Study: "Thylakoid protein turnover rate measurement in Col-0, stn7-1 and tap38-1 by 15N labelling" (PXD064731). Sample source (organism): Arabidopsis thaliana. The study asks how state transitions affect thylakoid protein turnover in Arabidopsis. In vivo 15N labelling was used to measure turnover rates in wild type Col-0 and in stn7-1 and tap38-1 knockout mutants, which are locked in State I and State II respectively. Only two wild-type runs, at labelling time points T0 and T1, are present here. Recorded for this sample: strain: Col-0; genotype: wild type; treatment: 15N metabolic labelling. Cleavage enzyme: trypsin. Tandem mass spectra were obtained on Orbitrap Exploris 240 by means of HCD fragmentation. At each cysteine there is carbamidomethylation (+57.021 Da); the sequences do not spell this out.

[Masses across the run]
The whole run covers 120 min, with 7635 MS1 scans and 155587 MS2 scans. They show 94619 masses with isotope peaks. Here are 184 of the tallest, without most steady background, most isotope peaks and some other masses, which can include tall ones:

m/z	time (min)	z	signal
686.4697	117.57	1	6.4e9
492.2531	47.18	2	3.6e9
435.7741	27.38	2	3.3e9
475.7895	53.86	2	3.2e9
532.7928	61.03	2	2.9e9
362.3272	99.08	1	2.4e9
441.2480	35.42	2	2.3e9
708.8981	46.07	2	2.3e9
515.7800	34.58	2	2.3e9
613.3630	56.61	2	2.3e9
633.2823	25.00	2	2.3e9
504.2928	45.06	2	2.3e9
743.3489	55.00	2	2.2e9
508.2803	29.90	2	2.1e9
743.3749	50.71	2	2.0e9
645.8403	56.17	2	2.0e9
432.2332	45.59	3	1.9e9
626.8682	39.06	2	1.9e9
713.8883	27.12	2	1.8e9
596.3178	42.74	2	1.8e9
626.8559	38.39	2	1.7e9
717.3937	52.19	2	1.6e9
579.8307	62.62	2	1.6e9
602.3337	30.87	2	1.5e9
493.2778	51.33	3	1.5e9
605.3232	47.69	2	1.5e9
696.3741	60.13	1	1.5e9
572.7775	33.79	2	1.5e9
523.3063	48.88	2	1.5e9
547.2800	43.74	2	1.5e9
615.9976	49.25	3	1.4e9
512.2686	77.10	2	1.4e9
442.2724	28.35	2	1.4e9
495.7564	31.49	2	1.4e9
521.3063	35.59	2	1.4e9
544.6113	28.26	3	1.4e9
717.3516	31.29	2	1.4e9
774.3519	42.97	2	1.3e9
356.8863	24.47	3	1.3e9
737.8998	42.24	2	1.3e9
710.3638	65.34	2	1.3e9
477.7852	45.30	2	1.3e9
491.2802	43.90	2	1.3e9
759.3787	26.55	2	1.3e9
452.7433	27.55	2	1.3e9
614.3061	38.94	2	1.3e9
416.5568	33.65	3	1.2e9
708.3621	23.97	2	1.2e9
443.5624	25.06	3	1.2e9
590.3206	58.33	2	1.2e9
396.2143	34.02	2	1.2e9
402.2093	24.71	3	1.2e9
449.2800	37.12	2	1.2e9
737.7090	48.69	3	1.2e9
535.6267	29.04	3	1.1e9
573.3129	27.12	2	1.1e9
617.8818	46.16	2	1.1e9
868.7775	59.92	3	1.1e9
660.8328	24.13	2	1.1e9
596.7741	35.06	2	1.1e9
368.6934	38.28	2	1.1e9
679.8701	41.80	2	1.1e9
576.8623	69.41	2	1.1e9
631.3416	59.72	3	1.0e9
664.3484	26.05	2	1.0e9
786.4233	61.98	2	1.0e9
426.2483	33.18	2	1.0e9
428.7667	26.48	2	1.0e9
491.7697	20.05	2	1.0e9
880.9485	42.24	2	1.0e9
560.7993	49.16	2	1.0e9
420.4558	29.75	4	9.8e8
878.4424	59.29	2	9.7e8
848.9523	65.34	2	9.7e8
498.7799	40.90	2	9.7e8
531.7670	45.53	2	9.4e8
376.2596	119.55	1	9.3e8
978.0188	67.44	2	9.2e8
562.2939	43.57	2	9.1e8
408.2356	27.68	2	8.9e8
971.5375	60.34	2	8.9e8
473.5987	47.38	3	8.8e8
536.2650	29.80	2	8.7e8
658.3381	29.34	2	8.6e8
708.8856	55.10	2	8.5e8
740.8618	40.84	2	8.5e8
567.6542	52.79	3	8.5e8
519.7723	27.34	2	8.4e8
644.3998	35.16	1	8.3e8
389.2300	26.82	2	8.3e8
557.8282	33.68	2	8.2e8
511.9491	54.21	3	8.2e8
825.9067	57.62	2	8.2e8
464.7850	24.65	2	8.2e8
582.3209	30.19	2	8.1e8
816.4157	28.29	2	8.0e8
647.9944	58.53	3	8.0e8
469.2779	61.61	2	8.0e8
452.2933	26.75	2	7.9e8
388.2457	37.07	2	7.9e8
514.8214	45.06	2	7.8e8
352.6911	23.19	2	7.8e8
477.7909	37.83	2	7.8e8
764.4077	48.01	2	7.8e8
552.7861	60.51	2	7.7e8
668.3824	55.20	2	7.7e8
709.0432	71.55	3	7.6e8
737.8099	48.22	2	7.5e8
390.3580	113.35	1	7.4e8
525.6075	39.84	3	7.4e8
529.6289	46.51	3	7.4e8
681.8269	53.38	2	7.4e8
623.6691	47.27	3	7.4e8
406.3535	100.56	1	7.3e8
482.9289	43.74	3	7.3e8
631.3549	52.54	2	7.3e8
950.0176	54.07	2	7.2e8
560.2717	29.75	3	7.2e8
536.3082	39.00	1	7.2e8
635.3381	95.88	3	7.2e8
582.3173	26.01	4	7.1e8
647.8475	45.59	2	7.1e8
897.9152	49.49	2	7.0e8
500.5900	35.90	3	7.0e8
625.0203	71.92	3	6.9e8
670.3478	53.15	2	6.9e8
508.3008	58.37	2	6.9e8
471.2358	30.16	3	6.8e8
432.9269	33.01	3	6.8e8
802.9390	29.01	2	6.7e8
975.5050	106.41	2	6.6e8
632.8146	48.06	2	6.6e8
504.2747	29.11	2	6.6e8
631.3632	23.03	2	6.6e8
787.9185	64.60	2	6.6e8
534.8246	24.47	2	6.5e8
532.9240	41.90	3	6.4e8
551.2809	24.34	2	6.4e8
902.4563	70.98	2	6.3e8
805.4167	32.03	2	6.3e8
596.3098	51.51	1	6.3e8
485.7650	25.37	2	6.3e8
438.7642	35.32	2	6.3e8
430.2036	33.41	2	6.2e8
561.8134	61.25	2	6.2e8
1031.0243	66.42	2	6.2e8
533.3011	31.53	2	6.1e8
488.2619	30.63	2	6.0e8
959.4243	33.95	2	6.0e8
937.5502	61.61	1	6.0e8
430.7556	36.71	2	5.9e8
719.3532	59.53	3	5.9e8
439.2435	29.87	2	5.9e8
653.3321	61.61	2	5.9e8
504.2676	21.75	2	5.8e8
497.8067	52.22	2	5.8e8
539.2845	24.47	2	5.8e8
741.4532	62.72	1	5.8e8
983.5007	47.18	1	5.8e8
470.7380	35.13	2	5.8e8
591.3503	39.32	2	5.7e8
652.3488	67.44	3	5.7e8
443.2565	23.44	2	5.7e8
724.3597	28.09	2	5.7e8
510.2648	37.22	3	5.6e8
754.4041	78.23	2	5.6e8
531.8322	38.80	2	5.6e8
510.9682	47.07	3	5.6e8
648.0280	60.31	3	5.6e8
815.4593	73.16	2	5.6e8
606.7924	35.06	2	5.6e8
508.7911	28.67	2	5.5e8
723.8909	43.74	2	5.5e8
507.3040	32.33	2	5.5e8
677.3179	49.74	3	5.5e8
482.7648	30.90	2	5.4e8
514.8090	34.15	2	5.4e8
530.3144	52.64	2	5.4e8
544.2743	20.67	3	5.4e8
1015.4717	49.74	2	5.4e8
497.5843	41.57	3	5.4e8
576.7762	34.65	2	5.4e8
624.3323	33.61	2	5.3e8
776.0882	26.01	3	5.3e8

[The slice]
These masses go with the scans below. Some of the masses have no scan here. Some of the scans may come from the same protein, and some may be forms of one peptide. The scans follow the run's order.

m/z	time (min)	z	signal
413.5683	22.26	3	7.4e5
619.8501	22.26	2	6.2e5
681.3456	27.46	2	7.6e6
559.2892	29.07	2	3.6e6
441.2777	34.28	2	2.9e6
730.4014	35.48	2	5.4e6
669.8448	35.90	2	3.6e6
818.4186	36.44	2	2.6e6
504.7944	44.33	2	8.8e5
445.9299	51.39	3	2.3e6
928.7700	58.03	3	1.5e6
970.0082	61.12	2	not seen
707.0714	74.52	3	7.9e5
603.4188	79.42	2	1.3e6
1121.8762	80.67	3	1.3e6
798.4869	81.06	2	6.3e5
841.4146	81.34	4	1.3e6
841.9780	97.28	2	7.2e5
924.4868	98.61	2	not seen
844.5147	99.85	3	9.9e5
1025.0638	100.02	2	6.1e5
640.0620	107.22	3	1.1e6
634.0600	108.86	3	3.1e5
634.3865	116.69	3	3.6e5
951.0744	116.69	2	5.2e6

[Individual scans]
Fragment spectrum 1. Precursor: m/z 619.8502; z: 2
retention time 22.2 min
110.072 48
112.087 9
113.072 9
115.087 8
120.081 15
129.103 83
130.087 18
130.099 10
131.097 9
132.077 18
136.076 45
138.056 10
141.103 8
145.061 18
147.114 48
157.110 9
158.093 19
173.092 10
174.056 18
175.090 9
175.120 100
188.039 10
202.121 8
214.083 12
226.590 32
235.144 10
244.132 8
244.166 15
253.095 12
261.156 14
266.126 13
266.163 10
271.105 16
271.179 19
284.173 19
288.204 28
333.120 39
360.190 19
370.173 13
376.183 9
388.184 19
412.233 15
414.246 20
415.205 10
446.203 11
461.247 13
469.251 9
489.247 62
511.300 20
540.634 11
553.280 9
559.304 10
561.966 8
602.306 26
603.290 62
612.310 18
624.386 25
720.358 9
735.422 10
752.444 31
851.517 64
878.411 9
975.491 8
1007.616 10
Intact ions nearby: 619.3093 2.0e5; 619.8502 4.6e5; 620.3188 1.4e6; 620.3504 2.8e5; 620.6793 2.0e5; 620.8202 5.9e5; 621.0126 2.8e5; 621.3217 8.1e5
Match: GSSGVVQLVQHK
Confidence: 0.99
From: Mitogen-activated protein kinase kinase 2 (MKK2, Q9S7U9)
Peaks accounted for: 147.114 (y1), 284.173 (y2), 412.233 (y3), 511.300 (y4), 624.386 (y5), 752.444 (y6), 851.517 (y7), 145.061 (b2), 388.184 (b5), 129.103 (y1-H2O), 130.087 (y1-NH3), 266.163 (y2-H2O), 735.422 (y6-NH3), 214.083 (b3-H2O), 271.105 (b4-H2O), 370.173 (b5-H2O), 360.190 (a5), 244.132 (internal SGV), 110.072 (immonium H)

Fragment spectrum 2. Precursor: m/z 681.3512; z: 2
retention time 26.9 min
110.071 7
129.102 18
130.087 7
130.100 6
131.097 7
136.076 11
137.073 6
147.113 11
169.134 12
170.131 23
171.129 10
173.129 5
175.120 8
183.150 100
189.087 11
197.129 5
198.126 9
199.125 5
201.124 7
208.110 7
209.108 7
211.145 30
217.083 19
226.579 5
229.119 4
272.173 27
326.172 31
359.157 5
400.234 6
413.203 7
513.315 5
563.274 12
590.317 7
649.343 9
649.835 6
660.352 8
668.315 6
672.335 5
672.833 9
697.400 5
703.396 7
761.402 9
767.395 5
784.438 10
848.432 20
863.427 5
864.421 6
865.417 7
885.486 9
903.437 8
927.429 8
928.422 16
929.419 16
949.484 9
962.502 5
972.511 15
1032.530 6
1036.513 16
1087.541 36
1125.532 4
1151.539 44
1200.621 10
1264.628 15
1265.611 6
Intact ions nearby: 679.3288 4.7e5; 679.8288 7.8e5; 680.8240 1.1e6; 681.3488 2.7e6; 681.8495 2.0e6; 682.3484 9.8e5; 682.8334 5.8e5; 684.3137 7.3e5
Match: SELSNQITDVQK
Confidence: 0.90
From: COP1-interactive protein 1 (CIP1, F4JZY1)
Peaks accounted for: 147.113 (y1), 590.317 (y5), 703.396 (y6), 1032.530 (y9), 217.083 (b2), 1087.541 (b10), 129.102 (y1-H2O), 130.087 (y1-NH3), 189.087 (a2), 672.335 (p-H2O^2), 672.833 (p-NH3^2)

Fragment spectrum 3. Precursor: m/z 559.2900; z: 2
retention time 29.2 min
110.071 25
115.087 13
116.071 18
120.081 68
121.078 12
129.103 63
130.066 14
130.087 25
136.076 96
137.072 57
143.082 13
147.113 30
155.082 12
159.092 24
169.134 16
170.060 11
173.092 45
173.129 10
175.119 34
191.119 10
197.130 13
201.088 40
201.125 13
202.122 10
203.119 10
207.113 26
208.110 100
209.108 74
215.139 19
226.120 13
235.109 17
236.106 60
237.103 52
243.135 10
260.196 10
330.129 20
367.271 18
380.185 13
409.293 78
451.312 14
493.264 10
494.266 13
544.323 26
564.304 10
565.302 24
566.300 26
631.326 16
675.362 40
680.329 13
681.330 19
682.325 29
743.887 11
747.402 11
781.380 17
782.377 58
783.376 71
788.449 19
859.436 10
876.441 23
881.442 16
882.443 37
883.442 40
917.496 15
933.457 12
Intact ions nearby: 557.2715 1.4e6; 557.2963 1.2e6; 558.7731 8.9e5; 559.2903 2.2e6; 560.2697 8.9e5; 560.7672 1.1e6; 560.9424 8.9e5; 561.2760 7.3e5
Match: AEEIMGQAIR
Confidence: 0.90
From: Probable voltage-gated potassium channel subunit beta (KAB1, O23016)
Peaks accounted for: 175.119 (y1), 544.323 (y5), 675.362 (y6), 788.449 (y7), 917.496 (y8), 201.088 (b2), 330.129 (b3), 173.092 (a2)

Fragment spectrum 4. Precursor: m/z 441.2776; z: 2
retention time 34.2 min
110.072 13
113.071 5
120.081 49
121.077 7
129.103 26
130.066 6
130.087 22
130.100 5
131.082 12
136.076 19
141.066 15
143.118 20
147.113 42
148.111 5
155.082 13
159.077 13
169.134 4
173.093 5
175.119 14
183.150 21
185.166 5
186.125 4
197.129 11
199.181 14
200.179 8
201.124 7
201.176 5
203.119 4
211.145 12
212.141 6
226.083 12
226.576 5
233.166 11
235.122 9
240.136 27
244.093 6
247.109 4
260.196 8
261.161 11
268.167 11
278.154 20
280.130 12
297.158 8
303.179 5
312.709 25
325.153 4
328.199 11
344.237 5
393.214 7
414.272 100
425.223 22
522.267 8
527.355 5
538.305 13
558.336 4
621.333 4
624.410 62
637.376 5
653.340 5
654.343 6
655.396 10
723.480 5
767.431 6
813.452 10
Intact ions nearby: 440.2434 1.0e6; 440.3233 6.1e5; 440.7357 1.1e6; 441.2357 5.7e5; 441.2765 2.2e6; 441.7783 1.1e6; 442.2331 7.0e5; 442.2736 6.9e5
Match: GTVPIPGIK
Confidence: 0.99
From: Pyridoxal reductase, chloroplastic (PLR1, Q56Y42)
Peaks accounted for: 147.113 (y1), 260.196 (y2), 414.272 (y4), 527.355 (y5), 624.410 (y6), 312.709 (y6^2), 723.480 (y7), 159.077 (b2), 129.103 (y1-H2O), 130.087 (y1-NH3), 141.066 (b2-H2O), 240.136 (b3-H2O), 131.082 (a2), 268.167 (internal IPG)

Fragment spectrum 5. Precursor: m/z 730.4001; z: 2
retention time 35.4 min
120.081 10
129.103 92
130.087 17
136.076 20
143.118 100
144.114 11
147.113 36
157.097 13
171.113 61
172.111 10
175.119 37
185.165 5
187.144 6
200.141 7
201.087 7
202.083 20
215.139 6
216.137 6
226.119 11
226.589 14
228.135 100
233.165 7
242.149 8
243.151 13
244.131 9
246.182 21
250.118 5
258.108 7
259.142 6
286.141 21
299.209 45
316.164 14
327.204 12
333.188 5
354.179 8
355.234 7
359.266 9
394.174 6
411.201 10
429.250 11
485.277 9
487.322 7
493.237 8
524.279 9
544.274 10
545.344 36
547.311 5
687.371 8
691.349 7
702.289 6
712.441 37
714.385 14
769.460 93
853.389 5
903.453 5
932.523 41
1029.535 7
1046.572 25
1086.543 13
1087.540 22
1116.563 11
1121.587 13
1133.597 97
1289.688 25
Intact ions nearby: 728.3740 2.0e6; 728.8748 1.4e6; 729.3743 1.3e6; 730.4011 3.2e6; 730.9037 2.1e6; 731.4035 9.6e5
Match: AVGVSNYGPQQLVK
Confidence: 0.99
From: Pyridoxal reductase, chloroplastic (PLR1, Q56Y42)
Peaks accounted for: 147.113 (y1), 246.182 (y2), 359.266 (y3), 487.322 (y4), 712.441 (y6), 769.460 (y7), 932.523 (y8), 1046.572 (y9), 1133.597 (y10), 1289.688 (y12), 171.113 (b2), 228.135 (b3), 327.204 (b4), 691.349 (b7), 129.103 (y1-H2O), 130.087 (y1-NH3), 1029.535 (y9-NH3), 1116.563 (y10-NH3), 143.118 (a2), 200.141 (a3), 299.209 (a4), 157.097 (internal VG), 202.083 (internal SN), 226.119 (internal PQ), 242.149 (internal QL), 244.131 (internal GVS), 354.179 (internal PQQ), 411.201 (internal GPQQ), 136.076 (immonium Y)

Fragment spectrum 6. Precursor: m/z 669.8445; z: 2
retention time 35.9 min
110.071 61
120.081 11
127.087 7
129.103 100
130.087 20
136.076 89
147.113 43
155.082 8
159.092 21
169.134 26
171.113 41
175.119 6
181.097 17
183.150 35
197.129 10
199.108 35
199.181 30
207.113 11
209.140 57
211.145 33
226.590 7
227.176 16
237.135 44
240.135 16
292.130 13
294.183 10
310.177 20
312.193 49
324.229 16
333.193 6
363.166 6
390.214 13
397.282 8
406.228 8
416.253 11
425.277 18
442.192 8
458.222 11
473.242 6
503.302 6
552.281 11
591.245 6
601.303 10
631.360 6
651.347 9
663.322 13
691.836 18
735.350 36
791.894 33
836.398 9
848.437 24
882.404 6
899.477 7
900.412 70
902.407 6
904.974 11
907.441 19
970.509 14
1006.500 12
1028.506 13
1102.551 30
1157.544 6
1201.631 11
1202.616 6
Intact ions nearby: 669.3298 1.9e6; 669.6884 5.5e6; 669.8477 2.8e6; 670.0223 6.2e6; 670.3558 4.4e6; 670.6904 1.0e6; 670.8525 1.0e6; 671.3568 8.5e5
Match: HVEDNLGALGWK
Confidence: 0.99
From: Pyridoxal reductase, chloroplastic (PLR1, Q56Y42)
Peaks accounted for: 147.113 (y1), 333.193 (y2), 390.214 (y3), 503.302 (y4), 631.360 (y6), 1102.551 (y10), 1201.631 (y11), 237.135 (b2), 836.398 (b8), 1006.500 (b10), 129.103 (y1-H2O), 130.087 (y1-NH3), 209.140 (a2), 110.071 (immonium H), 159.092 (immonium W)
Probable co-eluting peptide: TPLIISGPAEKPSDQYYK, charge 3, m/z 669.69; its peaks: 199.108 (b2), 310.177 (y2), 312.193 (b3), 425.277 (b4), 473.242 (y3), 601.303 (y4), 900.412 (y7), 1028.506 (y8), 1157.544 (y9)

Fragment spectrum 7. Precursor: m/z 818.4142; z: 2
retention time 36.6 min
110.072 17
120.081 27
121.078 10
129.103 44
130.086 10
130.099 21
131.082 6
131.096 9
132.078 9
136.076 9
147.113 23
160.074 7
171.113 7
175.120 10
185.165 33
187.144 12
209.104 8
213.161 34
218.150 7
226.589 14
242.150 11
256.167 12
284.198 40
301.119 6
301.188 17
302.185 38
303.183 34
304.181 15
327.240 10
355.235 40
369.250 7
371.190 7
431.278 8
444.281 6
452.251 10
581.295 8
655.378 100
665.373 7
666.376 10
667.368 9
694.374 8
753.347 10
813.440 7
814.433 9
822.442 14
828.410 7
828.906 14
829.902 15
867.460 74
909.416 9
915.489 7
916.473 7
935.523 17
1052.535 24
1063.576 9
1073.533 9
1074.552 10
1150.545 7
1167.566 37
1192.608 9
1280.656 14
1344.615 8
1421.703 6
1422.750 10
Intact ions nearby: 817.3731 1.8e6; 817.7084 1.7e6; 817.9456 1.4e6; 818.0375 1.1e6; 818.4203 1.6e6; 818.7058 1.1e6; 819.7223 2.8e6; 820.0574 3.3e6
Match: LTNDEQLQLEYAAK
Confidence: 0.99
From: Pyridoxal reductase, chloroplastic (PLR1, Q56Y42)
Peaks accounted for: 147.113 (y1), 218.150 (y2), 452.251 (y4), 581.295 (y5), 694.374 (y6), 822.442 (y7), 935.523 (y8), 1063.576 (y9), 1192.608 (y10), 1421.703 (y12), 129.103 (y1-H2O), 130.086 (y1-NH3), 753.347 (y13-NH3^2), 1167.566 (b10-NH3), 187.144 (a2), 301.188 (a3), 136.076 (immonium Y)
Probable co-eluting peptide: LVAAIDGQPDPGGPTVK, charge 2, m/z 817.94; its peaks: 213.161 (b2), 284.198 (b3), 355.235 (b4), 444.281 (y4), 655.378 (y7), 867.460 (y9), 1052.535 (y11), 1280.656 (y13)

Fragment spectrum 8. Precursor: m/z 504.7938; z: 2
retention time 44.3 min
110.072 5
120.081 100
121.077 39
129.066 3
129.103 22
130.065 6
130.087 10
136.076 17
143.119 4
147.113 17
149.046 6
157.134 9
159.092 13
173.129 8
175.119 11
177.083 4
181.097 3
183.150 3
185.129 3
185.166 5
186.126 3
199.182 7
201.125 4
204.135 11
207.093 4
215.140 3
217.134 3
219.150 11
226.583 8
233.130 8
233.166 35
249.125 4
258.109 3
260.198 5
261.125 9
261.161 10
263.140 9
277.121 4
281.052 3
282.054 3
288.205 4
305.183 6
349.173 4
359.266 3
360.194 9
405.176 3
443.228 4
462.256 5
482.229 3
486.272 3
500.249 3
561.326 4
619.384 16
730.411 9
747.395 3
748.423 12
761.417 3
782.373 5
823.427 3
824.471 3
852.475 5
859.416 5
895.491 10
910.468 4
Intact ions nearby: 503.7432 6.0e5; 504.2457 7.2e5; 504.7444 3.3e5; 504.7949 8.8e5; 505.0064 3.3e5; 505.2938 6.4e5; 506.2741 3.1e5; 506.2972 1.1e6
Match: LFEPYVIK
Confidence: 0.99
From: Protein ILITYHIA (ILA, F4I893)
Peaks accounted for: 147.113 (y1), 260.198 (y2), 359.266 (y3), 619.384 (y5), 748.423 (y6), 895.491 (y7), 261.161 (b2), 129.103 (y1-H2O), 130.087 (y1-NH3), 730.411 (y6-H2O), 233.166 (a2), 233.130 (internal PY-CO), 249.125 (internal FE-CO), 261.125 (internal PY), 263.140 (internal YV), 277.121 (internal FE), 360.194 (internal PYV), 120.081 (immonium F), 136.076 (immonium Y)

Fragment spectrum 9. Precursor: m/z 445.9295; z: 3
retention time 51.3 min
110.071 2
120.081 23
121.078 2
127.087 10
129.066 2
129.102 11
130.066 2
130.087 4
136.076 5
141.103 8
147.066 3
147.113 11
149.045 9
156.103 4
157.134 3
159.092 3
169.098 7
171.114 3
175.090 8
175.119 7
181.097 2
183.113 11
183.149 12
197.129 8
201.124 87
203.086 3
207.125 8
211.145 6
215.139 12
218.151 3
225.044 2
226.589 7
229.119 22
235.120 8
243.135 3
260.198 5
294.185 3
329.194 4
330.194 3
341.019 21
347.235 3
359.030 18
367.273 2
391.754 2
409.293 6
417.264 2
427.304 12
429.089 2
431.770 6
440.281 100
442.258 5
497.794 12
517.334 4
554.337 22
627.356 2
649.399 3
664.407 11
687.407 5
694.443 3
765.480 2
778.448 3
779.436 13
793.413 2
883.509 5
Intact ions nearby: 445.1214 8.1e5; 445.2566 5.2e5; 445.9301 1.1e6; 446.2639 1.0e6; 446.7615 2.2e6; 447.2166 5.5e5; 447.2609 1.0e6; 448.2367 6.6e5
Match: DIIDPALLRPGR
Confidence: 0.60
Not ruled out: DLLDPALLRPGR (prob. 0.30); DLIDPALLRPGR (prob. 0.10)
From: Cell division control protein 48 homolog D (CDC48D, Q9SCN8) (or a close relative)
Fragments explained for the first candidate: 175.119 (y1), 329.194 (y3), 391.754 (y7^2), 440.281 (y8^2), 497.794 (y9^2), 554.337 (y10^2), 229.119 (b2), 694.443 (y6-NH3), 765.480 (y7-NH3), 431.770 (y8-NH3^2), 201.124 (a2), 141.103 (internal PA-CO), 169.098 (internal PA)

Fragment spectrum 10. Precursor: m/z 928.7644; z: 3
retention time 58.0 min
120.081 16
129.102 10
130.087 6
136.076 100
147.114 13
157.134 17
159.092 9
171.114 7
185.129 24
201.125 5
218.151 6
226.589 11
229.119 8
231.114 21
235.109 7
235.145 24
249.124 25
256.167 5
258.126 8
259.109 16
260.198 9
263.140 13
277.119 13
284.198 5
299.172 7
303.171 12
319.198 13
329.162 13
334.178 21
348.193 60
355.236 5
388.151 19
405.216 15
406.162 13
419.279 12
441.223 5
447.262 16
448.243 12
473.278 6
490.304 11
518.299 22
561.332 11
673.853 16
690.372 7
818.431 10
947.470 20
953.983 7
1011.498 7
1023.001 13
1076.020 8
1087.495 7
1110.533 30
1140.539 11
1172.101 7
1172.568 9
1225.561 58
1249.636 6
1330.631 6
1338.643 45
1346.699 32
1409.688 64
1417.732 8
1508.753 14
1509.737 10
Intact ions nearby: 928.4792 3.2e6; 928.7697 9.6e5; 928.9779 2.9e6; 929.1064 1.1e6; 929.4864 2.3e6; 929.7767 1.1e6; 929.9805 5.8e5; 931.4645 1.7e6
Match: EFEVEEDGFADVAPPKEQSFSADLK
Confidence: 0.90
From: RNA-binding protein CP29B, chloroplastic (CP29B, Q9ZUU4)
Peaks accounted for: 147.114 (y1), 260.198 (y2), 1249.636 (y11), 1346.699 (y12), 673.853 (y12^2), 1417.732 (y13), 953.983 (y18^2), 1011.498 (y19^2), 1076.020 (y20^2), 1140.539 (y21^2), 277.119 (b2), 406.162 (b3), 129.102 (y1-H2O), 130.087 (y1-NH3), 259.109 (b2-H2O), 388.151 (b3-H2O), 249.124 (a2), 120.081 (immonium F)

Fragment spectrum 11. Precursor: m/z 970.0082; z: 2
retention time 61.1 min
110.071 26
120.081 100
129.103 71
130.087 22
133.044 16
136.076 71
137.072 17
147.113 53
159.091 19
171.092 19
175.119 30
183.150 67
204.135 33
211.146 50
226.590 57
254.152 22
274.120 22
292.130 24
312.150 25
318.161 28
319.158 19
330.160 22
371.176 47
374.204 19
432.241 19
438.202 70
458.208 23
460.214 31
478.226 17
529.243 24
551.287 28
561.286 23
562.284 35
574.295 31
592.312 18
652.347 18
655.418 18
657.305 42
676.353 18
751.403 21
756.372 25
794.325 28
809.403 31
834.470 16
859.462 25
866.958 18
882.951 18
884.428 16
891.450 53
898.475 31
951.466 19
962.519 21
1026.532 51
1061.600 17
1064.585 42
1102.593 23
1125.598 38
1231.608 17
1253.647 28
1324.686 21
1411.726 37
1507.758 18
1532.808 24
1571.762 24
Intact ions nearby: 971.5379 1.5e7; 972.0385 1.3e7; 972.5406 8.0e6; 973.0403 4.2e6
Match: GVPLCSAQVQFSLLSM(+15.99)GK selected as M+1
Confidence: 0.99
From: Pyridoxal reductase, chloroplastic (PLR1, Q56Y42)
Peaks accounted for: 147.113 (y1), 204.135 (y2), 438.202 (y4), 551.287 (y5), 751.403 (y7), 898.475 (y8), 1026.532 (y9), 1125.598 (y10), 1253.647 (y11), 1324.686 (y12), 1411.726 (y13), 1571.762 (y14), 891.450 (y16^2), 254.152 (b3), 130.087 (y1-NH3), 374.204 (y4-CH4SO), 834.470 (y8-CH4SO), 1061.600 (y10-CH4SO), 1507.758 (y14-CH4SO), 129.103 (a2), 371.176 (internal PLC), 458.208 (internal PLCS), 529.243 (internal PLCSA), 657.305 (internal PLCSAQ), 120.081 (immonium F), 133.044 (immonium C(cam))

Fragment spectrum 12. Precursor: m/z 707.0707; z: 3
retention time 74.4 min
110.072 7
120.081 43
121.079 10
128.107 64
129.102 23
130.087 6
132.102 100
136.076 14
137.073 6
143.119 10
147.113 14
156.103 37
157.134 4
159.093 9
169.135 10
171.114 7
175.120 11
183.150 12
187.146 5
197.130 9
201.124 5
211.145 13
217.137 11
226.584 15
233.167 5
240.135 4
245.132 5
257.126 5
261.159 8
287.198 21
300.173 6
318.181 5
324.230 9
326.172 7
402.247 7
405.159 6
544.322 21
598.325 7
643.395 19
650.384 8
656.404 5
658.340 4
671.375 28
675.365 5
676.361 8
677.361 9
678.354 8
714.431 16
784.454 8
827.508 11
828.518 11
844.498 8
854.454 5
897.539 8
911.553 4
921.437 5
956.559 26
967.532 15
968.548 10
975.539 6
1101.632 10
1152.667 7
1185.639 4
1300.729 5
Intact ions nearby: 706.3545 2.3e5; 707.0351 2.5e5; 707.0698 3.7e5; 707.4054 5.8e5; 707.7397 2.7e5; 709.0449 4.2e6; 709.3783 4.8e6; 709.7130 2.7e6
Match: AVGEQLIAANPVELAVGNVVR
Confidence: 0.90
From: hypothetical protein (AT9943_LOCUS10370, A0A7G2EKQ1)
Peaks accounted for: 175.120 (y1), 544.322 (y5), 643.395 (y6), 714.431 (y7), 827.508 (y8), 956.559 (y9), 1152.667 (y11), 171.114 (b2), 598.325 (b6), 967.532 (b10), 143.119 (a2), 828.518 (y8 isotope)

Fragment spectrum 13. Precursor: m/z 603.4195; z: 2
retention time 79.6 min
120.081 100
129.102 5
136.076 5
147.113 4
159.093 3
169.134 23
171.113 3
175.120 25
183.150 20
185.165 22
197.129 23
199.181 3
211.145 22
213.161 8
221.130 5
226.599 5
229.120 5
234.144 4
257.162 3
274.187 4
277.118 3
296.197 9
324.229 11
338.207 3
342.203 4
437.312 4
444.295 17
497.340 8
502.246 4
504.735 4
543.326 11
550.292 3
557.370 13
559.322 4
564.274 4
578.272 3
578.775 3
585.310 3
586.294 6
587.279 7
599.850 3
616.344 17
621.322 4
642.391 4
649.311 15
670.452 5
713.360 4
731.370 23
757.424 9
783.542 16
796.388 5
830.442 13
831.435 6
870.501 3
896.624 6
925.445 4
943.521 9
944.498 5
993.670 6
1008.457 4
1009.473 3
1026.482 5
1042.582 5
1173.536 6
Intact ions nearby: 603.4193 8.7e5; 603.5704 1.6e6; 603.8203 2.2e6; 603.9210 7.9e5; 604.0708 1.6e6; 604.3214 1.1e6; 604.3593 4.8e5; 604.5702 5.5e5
Match: VLPLIIPILSK
Confidence: 0.99
From: Protein ILITYHIA (ILA, F4I893)
Peaks accounted for: 147.113 (y1), 234.144 (y2), 557.370 (y5), 670.452 (y6), 783.542 (y7), 896.624 (y8), 993.670 (y9), 497.340 (y9^2), 213.161 (b2), 129.102 (y1-H2O), 185.165 (a2)

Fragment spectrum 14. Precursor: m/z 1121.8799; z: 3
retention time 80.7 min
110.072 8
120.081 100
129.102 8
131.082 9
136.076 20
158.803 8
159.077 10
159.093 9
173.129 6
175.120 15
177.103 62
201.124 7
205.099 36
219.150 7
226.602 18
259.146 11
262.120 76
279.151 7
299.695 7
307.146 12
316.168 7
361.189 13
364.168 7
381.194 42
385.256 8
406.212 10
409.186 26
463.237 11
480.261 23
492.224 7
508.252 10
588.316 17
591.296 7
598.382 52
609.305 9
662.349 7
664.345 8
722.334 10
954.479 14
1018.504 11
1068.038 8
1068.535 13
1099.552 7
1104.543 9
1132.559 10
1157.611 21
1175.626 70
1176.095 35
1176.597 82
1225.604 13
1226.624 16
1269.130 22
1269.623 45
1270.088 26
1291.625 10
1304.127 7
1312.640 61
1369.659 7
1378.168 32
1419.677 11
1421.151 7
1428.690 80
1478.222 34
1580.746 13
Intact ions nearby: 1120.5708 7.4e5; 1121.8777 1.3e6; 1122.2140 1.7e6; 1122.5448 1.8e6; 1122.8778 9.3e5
Match: GFGFVTMSSVSEVEAAAQQFN(+0.98)GYELDGRPLR
Confidence: 0.90
From: RNA-binding protein CP29B, chloroplastic (CP29B, Q9ZUU4)
Peaks accounted for: 175.120 (y1), 385.256 (y3), 598.382 (y5), 299.695 (y5^2), 1175.626 (y10), 588.316 (y10^2), 1018.504 (y18^2), 1068.038 (y19^2), 1132.559 (y20^2), 1225.604 (y22^2), 1269.130 (y23^2), 1312.640 (y24^2), 1378.168 (y25^2), 1428.690 (y26^2), 1478.222 (y27^2), 205.099 (b2), 262.120 (b3), 409.186 (b4), 508.252 (b5), 609.305 (b6), 1157.611 (y10-H2O), 1304.127 (y24-NH3^2), 1369.659 (y25-NH3^2), 1419.677 (y26-H2O^2), 591.296 (b6-H2O), 722.334 (b7-H2O), 177.103 (a2), 381.194 (a4), 480.261 (a5), 173.129 (internal VT-CO), 201.124 (internal VT), 120.081 (immonium F), 136.076 (immonium Y), 1068.535 (y19^2 isotope), 1269.623 (y23^2 isotope)

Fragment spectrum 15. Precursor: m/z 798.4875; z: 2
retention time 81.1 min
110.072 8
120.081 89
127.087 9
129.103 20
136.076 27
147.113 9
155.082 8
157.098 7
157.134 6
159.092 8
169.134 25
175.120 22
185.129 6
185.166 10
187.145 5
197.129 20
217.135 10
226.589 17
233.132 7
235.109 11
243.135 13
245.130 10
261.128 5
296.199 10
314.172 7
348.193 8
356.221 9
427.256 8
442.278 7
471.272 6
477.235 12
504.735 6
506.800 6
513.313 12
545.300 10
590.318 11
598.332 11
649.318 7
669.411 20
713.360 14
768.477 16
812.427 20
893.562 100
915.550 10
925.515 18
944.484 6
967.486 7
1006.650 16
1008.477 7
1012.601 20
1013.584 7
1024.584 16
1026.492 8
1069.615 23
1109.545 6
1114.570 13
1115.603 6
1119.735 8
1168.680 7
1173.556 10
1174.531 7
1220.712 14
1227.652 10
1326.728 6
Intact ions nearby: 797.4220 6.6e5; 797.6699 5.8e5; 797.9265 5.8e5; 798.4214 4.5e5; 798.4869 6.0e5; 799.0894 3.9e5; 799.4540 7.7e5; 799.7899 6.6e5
Match: YALELLPVILPQAR
Confidence: 0.99
From: Protein ILITYHIA (ILA, F4I893)
Peaks accounted for: 175.120 (y1), 471.272 (y4), 893.562 (y8), 1006.650 (y9), 1119.735 (y10), 235.109 (b2), 348.193 (b3), 477.235 (b4), 590.318 (b5), 1012.601 (b9), 314.172 (internal ALE), 356.221 (internal LEL), 427.256 (internal ALEL), 136.076 (immonium Y)

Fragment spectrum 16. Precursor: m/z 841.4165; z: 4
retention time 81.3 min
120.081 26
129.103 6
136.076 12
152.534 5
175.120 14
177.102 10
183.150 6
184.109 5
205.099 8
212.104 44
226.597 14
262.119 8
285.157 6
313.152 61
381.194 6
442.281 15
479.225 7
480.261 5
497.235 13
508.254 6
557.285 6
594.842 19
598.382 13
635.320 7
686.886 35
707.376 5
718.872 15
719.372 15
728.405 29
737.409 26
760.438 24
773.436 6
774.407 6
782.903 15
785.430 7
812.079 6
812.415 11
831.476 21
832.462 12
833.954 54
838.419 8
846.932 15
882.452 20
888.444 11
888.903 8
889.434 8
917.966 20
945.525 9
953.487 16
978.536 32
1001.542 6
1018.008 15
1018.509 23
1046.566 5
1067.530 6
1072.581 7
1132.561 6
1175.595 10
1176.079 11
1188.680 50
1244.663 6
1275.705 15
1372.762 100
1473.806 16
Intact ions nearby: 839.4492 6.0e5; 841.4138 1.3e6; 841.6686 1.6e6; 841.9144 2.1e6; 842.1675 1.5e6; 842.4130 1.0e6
Compared with scan 14, the neutral mass is about 0.98 Da lighter. The peaks in common include scan 14's b2, b3, b5, y1 and y5. Shifted by that mass, divided by the ion's charge: that scan's y18^2 to 1018.008, y19^2 to 1067.530.
Match: GFGFVTMSSVSEVEAAAQQFNGYELDGRPLR
Confidence: 0.90
From: RNA-binding protein CP29B, chloroplastic (CP29B, Q9ZUU4)
Peaks accounted for: 175.120 (y1), 598.382 (y5), 718.872 (y12^2), 782.903 (y13^2), 846.932 (y14^2), 882.452 (y15^2), 917.966 (y16^2), 953.487 (y17^2), 1018.008 (y18^2), 1067.530 (y19^2), 205.099 (b2), 262.119 (b3), 508.254 (b5), 838.419 (y14-NH3^2), 177.102 (a2), 480.261 (a5), 120.081 (immonium F), 136.076 (immonium Y), 719.372 (y12^2 isotope), 1018.509 (y18^2 isotope)

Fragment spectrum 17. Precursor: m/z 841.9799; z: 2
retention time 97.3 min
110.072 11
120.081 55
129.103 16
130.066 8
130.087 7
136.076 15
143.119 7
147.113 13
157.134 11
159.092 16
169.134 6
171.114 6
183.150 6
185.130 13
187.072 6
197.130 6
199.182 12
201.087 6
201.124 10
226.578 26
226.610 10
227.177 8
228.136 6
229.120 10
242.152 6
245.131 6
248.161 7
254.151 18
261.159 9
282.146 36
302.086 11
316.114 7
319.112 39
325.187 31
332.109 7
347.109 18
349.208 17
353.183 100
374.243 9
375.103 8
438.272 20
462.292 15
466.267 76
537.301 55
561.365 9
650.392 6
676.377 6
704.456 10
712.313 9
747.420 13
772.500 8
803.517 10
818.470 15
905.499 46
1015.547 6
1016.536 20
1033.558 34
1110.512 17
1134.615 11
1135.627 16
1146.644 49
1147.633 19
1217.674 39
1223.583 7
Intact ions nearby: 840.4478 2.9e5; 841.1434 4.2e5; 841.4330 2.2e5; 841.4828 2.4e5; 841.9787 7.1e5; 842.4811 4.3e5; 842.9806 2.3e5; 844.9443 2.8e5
Match: (-17.03)-QGIALALQSAADVLTTK
Confidence: 0.99
From: Protein ILITYHIA (ILA, F4I893)
Peaks accounted for: 147.113 (y1), 248.161 (y2), 349.208 (y3), 462.292 (y4), 561.365 (y5), 676.377 (y6), 747.420 (y7), 818.470 (y8), 905.499 (y9), 1033.558 (y10), 1146.644 (y11), 1217.674 (y12), 282.146 (b3), 353.183 (b4), 466.267 (b5), 537.301 (b6), 650.392 (b7), 129.103 (y1-H2O), 130.087 (y1-NH3), 1015.547 (y10-H2O), 1016.536 (y10-NH3), 254.151 (a3), 325.187 (a4), 438.272 (a5), 143.119 (internal GI-CO), 157.134 (internal IA-CO), 171.114 (internal GI), 185.130 (internal IA), 187.072 (internal AD), 242.152 (internal LQ)

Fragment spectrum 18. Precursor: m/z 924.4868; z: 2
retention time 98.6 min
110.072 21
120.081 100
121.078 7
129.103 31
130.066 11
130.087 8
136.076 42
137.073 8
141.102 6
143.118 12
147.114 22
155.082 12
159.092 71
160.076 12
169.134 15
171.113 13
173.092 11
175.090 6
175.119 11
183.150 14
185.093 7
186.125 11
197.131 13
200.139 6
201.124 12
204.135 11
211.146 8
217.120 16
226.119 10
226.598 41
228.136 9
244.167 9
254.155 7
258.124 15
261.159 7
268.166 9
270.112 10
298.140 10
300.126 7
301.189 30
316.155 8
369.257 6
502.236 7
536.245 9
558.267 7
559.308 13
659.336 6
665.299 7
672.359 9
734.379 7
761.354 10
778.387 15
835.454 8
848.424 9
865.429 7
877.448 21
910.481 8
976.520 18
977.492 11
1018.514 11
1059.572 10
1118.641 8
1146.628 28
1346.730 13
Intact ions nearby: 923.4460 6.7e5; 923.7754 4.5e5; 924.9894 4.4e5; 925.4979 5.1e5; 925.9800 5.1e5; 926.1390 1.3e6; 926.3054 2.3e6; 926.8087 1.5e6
Match: SDIWSLGLVVLECATGK
Confidence: 0.98
From: Mitogen-activated protein kinase kinase 2 (MKK2, Q9S7U9)
Peaks accounted for: 147.114 (y1), 204.135 (y2), 536.245 (y5), 665.299 (y6), 778.387 (y7), 877.448 (y8), 976.520 (y9), 1146.628 (y11), 1346.730 (y13), 316.155 (b3), 502.236 (b4), 129.103 (y1-H2O), 130.087 (y1-NH3), 186.125 (y2-H2O), 761.354 (y7-NH3), 298.140 (b3-H2O), 159.092 (immonium W)

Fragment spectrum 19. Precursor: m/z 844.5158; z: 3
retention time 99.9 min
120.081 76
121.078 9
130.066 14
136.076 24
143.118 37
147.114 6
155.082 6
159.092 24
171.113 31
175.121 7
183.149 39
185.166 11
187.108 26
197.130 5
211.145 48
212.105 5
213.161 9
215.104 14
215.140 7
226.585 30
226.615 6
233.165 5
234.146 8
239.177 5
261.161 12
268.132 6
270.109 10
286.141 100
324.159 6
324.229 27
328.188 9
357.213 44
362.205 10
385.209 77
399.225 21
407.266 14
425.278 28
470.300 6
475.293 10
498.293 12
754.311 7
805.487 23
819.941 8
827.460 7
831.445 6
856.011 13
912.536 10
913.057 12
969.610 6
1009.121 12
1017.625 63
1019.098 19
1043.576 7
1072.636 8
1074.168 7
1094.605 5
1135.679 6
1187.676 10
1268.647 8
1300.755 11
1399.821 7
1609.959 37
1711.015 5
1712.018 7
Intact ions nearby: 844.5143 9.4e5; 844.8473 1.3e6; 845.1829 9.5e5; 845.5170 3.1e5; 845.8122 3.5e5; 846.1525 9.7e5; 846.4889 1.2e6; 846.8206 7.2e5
Match: AVDVIPLLTPIVLDKIEQVIQSK
Confidence: 0.99
From: Probable voltage-gated potassium channel subunit beta (KAB1, O23016)
Peaks accounted for: 147.114 (y1), 234.146 (y2), 362.205 (y3), 475.293 (y4), 831.445 (y7), 1072.636 (y9), 1187.676 (y10), 1300.755 (y11), 1399.821 (y12), 1609.959 (y14), 805.487 (y14^2), 1711.015 (y15), 856.011 (y15^2), 912.536 (y16^2), 1017.625 (y18^2), 1074.168 (y19^2), 171.113 (b2), 286.141 (b3), 385.209 (b4), 498.293 (b5), 268.132 (b3-H2O), 143.118 (a2), 357.213 (a4), 470.300 (a5), 183.149 (internal IP-CO), 185.166 (internal VI-CO), 187.108 (internal VD-CO), 197.130 (internal LT-H2O), 211.145 (internal IP), 213.161 (internal VI), 215.104 (internal VD), 215.140 (internal LT), 324.229 (internal IPL), 328.188 (internal DVI), 425.278 (internal PLLT), 1712.018 (y15 isotope)

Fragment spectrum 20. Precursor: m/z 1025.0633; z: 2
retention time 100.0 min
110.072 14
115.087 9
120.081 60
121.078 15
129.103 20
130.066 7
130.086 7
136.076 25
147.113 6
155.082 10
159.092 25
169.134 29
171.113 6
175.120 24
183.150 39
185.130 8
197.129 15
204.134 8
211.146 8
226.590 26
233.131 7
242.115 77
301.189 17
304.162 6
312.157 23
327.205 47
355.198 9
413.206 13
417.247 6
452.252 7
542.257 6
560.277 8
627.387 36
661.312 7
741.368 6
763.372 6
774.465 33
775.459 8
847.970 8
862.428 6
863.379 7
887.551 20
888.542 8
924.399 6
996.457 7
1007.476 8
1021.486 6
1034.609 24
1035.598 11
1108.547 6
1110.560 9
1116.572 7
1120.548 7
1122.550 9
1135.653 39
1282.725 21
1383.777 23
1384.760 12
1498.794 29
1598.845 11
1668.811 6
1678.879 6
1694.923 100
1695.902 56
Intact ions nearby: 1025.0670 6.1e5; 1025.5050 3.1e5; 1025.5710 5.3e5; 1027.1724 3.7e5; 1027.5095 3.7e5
Match: SGPLPVDTFTFIFPILER
Confidence: 0.99
From: a variant or close relative of Protein ILITYHIA (ILA, F4I893)
Peaks accounted for: 175.120 (y1), 304.162 (y2), 417.247 (y3), 627.387 (y5), 774.465 (y6), 887.551 (y7), 1034.609 (y8), 1135.653 (y9), 1282.725 (y10), 1383.777 (y11), 1498.794 (y12), 1694.923 (y14), 847.970 (y14^2), 242.115 (b3), 355.198 (b4), 452.252 (b5), 327.205 (a4), 155.082 (internal GP), 169.134 (internal PV-CO), 183.150 (internal PL-CO), 197.129 (internal PV), 211.146 (internal PL), 312.157 (internal PVD), 413.206 (internal PVDT), 560.277 (internal PVDTF), 120.081 (immonium F)

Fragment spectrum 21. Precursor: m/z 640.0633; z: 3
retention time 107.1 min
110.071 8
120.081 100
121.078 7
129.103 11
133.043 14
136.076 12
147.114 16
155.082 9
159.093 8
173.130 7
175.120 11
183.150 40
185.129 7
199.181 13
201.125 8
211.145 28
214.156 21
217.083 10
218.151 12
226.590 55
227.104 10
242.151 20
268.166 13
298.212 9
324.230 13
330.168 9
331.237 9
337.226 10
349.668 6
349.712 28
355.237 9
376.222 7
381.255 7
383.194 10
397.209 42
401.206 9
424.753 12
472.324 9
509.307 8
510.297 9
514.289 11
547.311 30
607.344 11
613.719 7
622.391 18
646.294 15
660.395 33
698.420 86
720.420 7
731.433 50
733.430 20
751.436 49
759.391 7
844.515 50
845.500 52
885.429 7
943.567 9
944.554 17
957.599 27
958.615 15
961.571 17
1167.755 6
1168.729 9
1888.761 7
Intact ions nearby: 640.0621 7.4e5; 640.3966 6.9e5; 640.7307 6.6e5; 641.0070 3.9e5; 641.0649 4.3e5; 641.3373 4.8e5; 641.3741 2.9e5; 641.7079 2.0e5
Match: QILPGLEPLLLALSEIAK
Confidence: 0.99
From: Pyridoxal reductase, chloroplastic (PLR1, Q56Y42)
Peaks accounted for: 147.114 (y1), 218.151 (y2), 331.237 (y3), 547.311 (y5), 660.395 (y6), 731.433 (y7), 844.515 (y8), 957.599 (y9), 1167.755 (y11), 242.151 (b2), 355.237 (b3), 509.307 (b5), 622.391 (b6), 751.436 (b7), 961.571 (b9), 129.103 (y1-H2O), 201.125 (y2-NH3), 337.226 (b3-H2O), 733.430 (b7-H2O), 943.567 (b9-H2O), 944.554 (b9-NH3), 214.156 (a2), 268.166 (internal LPG), 298.212 (internal LLA), 324.230 (internal ILP), 330.168 (internal LSE), 397.209 (internal PGLE), 401.206 (internal ALSE), 607.344 (internal PGLEPL)

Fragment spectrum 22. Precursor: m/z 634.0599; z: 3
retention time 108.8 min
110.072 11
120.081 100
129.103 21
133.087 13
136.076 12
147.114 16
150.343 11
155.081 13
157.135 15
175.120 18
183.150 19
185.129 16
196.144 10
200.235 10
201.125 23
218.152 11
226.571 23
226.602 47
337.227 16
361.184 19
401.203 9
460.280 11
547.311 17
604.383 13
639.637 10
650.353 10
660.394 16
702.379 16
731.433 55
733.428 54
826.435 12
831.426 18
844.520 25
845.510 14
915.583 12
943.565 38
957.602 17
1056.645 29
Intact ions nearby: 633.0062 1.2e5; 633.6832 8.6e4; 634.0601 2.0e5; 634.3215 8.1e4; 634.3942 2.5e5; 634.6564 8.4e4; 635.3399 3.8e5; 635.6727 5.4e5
Relative to scan 21, this peptide measures about 18.01 Da lighter. Recurring here: that scan's y1, y2, y5, y6, y7, y8 and y9. Shifted by that mass: scan 21's b7 to 733.428, b9 to 943.565.
Match: QILPGLE(-18.01)PLLLALSEIAK
Confidence: 0.75
From: Pyridoxal reductase, chloroplastic (PLR1, Q56Y42), if the peptide is right
Peaks accounted for: 147.114 (y1), 218.152 (y2), 460.280 (y4), 547.311 (y5), 660.394 (y6), 731.433 (y7), 844.520 (y8), 957.602 (y9), 733.428 (b7), 943.565 (b9), 1056.645 (b10), 129.103 (y1-H2O), 201.125 (y2-NH3), 337.227 (b3-H2O), 604.383 (b6-H2O), 155.081 (internal PG), 157.135 (internal LA-CO), 185.129 (internal LA), 401.203 (internal ALSE)

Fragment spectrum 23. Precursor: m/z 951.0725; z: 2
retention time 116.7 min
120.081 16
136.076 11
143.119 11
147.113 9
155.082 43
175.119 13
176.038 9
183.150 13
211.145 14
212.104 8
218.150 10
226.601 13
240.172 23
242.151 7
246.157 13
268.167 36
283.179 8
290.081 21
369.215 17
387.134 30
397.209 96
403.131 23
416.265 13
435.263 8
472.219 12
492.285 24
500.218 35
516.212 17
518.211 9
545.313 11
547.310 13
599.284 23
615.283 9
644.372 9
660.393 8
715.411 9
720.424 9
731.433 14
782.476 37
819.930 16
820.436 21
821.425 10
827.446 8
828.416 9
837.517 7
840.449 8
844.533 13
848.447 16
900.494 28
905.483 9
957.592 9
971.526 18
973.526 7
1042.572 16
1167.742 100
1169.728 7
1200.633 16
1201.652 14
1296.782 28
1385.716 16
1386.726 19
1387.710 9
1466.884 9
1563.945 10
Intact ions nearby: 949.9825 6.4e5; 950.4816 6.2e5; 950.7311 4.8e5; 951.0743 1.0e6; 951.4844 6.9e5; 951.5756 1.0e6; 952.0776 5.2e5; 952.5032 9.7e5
Relative to scan 21, this peptide measures about 17.04 Da lighter. Shared peaks include that scan's y1, y2, y5, y6, y7, y9 and y11.
Match: (-17.03)-QILPGLEPLLLALSEIAK
Confidence: 0.99
From: Pyridoxal reductase, chloroplastic (PLR1, Q56Y42)
Peaks accounted for: 147.113 (y1), 218.150 (y2), 547.310 (y5), 660.393 (y6), 731.433 (y7), 957.592 (y9), 1167.742 (y11), 1296.782 (y12), 1466.884 (y14), 1563.945 (y15), 782.476 (y15^2), 435.263 (b4), 492.285 (b5), 268.167 (internal LPG), 397.209 (internal PGLE)

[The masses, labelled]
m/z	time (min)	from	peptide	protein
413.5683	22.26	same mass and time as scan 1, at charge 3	GSSGVVQLVQHK	MKK2
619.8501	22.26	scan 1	GSSGVVQLVQHK	MKK2
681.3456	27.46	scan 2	SELSNQITDVQK	CIP1
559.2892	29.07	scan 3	AEEIMGQAIR	KAB1
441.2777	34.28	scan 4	GTVPIPGIK	PLR1
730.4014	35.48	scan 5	AVGVSNYGPQQLVK	PLR1
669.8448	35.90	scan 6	HVEDNLGALGWK	PLR1
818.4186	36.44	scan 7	LTNDEQLQLEYAAK	PLR1
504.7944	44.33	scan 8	LFEPYVIK	ILA
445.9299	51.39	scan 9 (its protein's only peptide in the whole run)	DIIDPALLRPGR (I or L uncertain)	CDC48D (or a close relative) (rests on one peptide)
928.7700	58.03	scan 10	EFEVEEDGFADVAPPKEQSFSADLK	CP29B
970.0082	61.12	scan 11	GVPLCSAQVQFSLLSM(+15.99)GK selected as M+1	PLR1
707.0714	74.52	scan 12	AVGEQLIAANPVELAVGNVVR	hypothetical protein (A0A7G2EKQ1)
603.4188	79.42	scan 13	VLPLIIPILSK	ILA
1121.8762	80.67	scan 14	GFGFVTMSSVSEVEAAAQQFN(+0.98)GYELDGRPLR	CP29B
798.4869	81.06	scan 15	YALELLPVILPQAR	ILA
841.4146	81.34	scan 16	GFGFVTMSSVSEVEAAAQQFNGYELDGRPLR	CP29B
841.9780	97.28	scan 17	(-17.03)-QGIALALQSAADVLTTK	ILA
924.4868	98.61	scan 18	SDIWSLGLVVLECATGK	MKK2
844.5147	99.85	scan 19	AVDVIPLLTPIVLDKIEQVIQSK	KAB1
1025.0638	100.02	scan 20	SGPLPVDTFTFIFPILER	a variant or close relative of ILA
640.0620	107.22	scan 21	QILPGLEPLLLALSEIAK	PLR1
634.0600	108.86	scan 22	QILPGLE(-18.01)PLLLALSEIAK (uncertain)	PLR1, if the peptide is right
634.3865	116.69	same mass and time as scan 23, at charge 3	(-17.03)-QILPGLEPLLLALSEIAK	PLR1
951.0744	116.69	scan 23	(-17.03)-QILPGLEPLLLALSEIAK	PLR1

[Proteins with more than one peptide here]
- Scans 1 and 18: 2 peptides of Mitogen-activated protein kinase kinase 2 (MKK2, Q9S7U9). These scans cover residues 79-90 and 248-264 of its 363 residues.
- Scans 3 and 19: 2 peptides of Probable voltage-gated potassium channel subunit beta (KAB1, O23016). These scans cover residues 59-68 and 298-320 of its 328 residues.
- Scans 4, 5, 6, 7, 11, 21 and 23: 6 peptides of Pyridoxal reductase, chloroplastic (PLR1, Q56Y42). These scans cover residues 193-206, 215-232, 279-296, 314-322 and 326-351 of its 365 residues. Scan 22 may belong here too.
- Scans 8, 13, 15, 17 and 20: 5 peptides of Protein ILITYHIA (ILA, F4I893) or of its close relatives.
- Scans 10, 14 and 16: 2 peptides of RNA-binding protein CP29B, chloroplastic (CP29B, Q9ZUU4). These scans cover residues 68-92 and 133-163 of its 289 residues.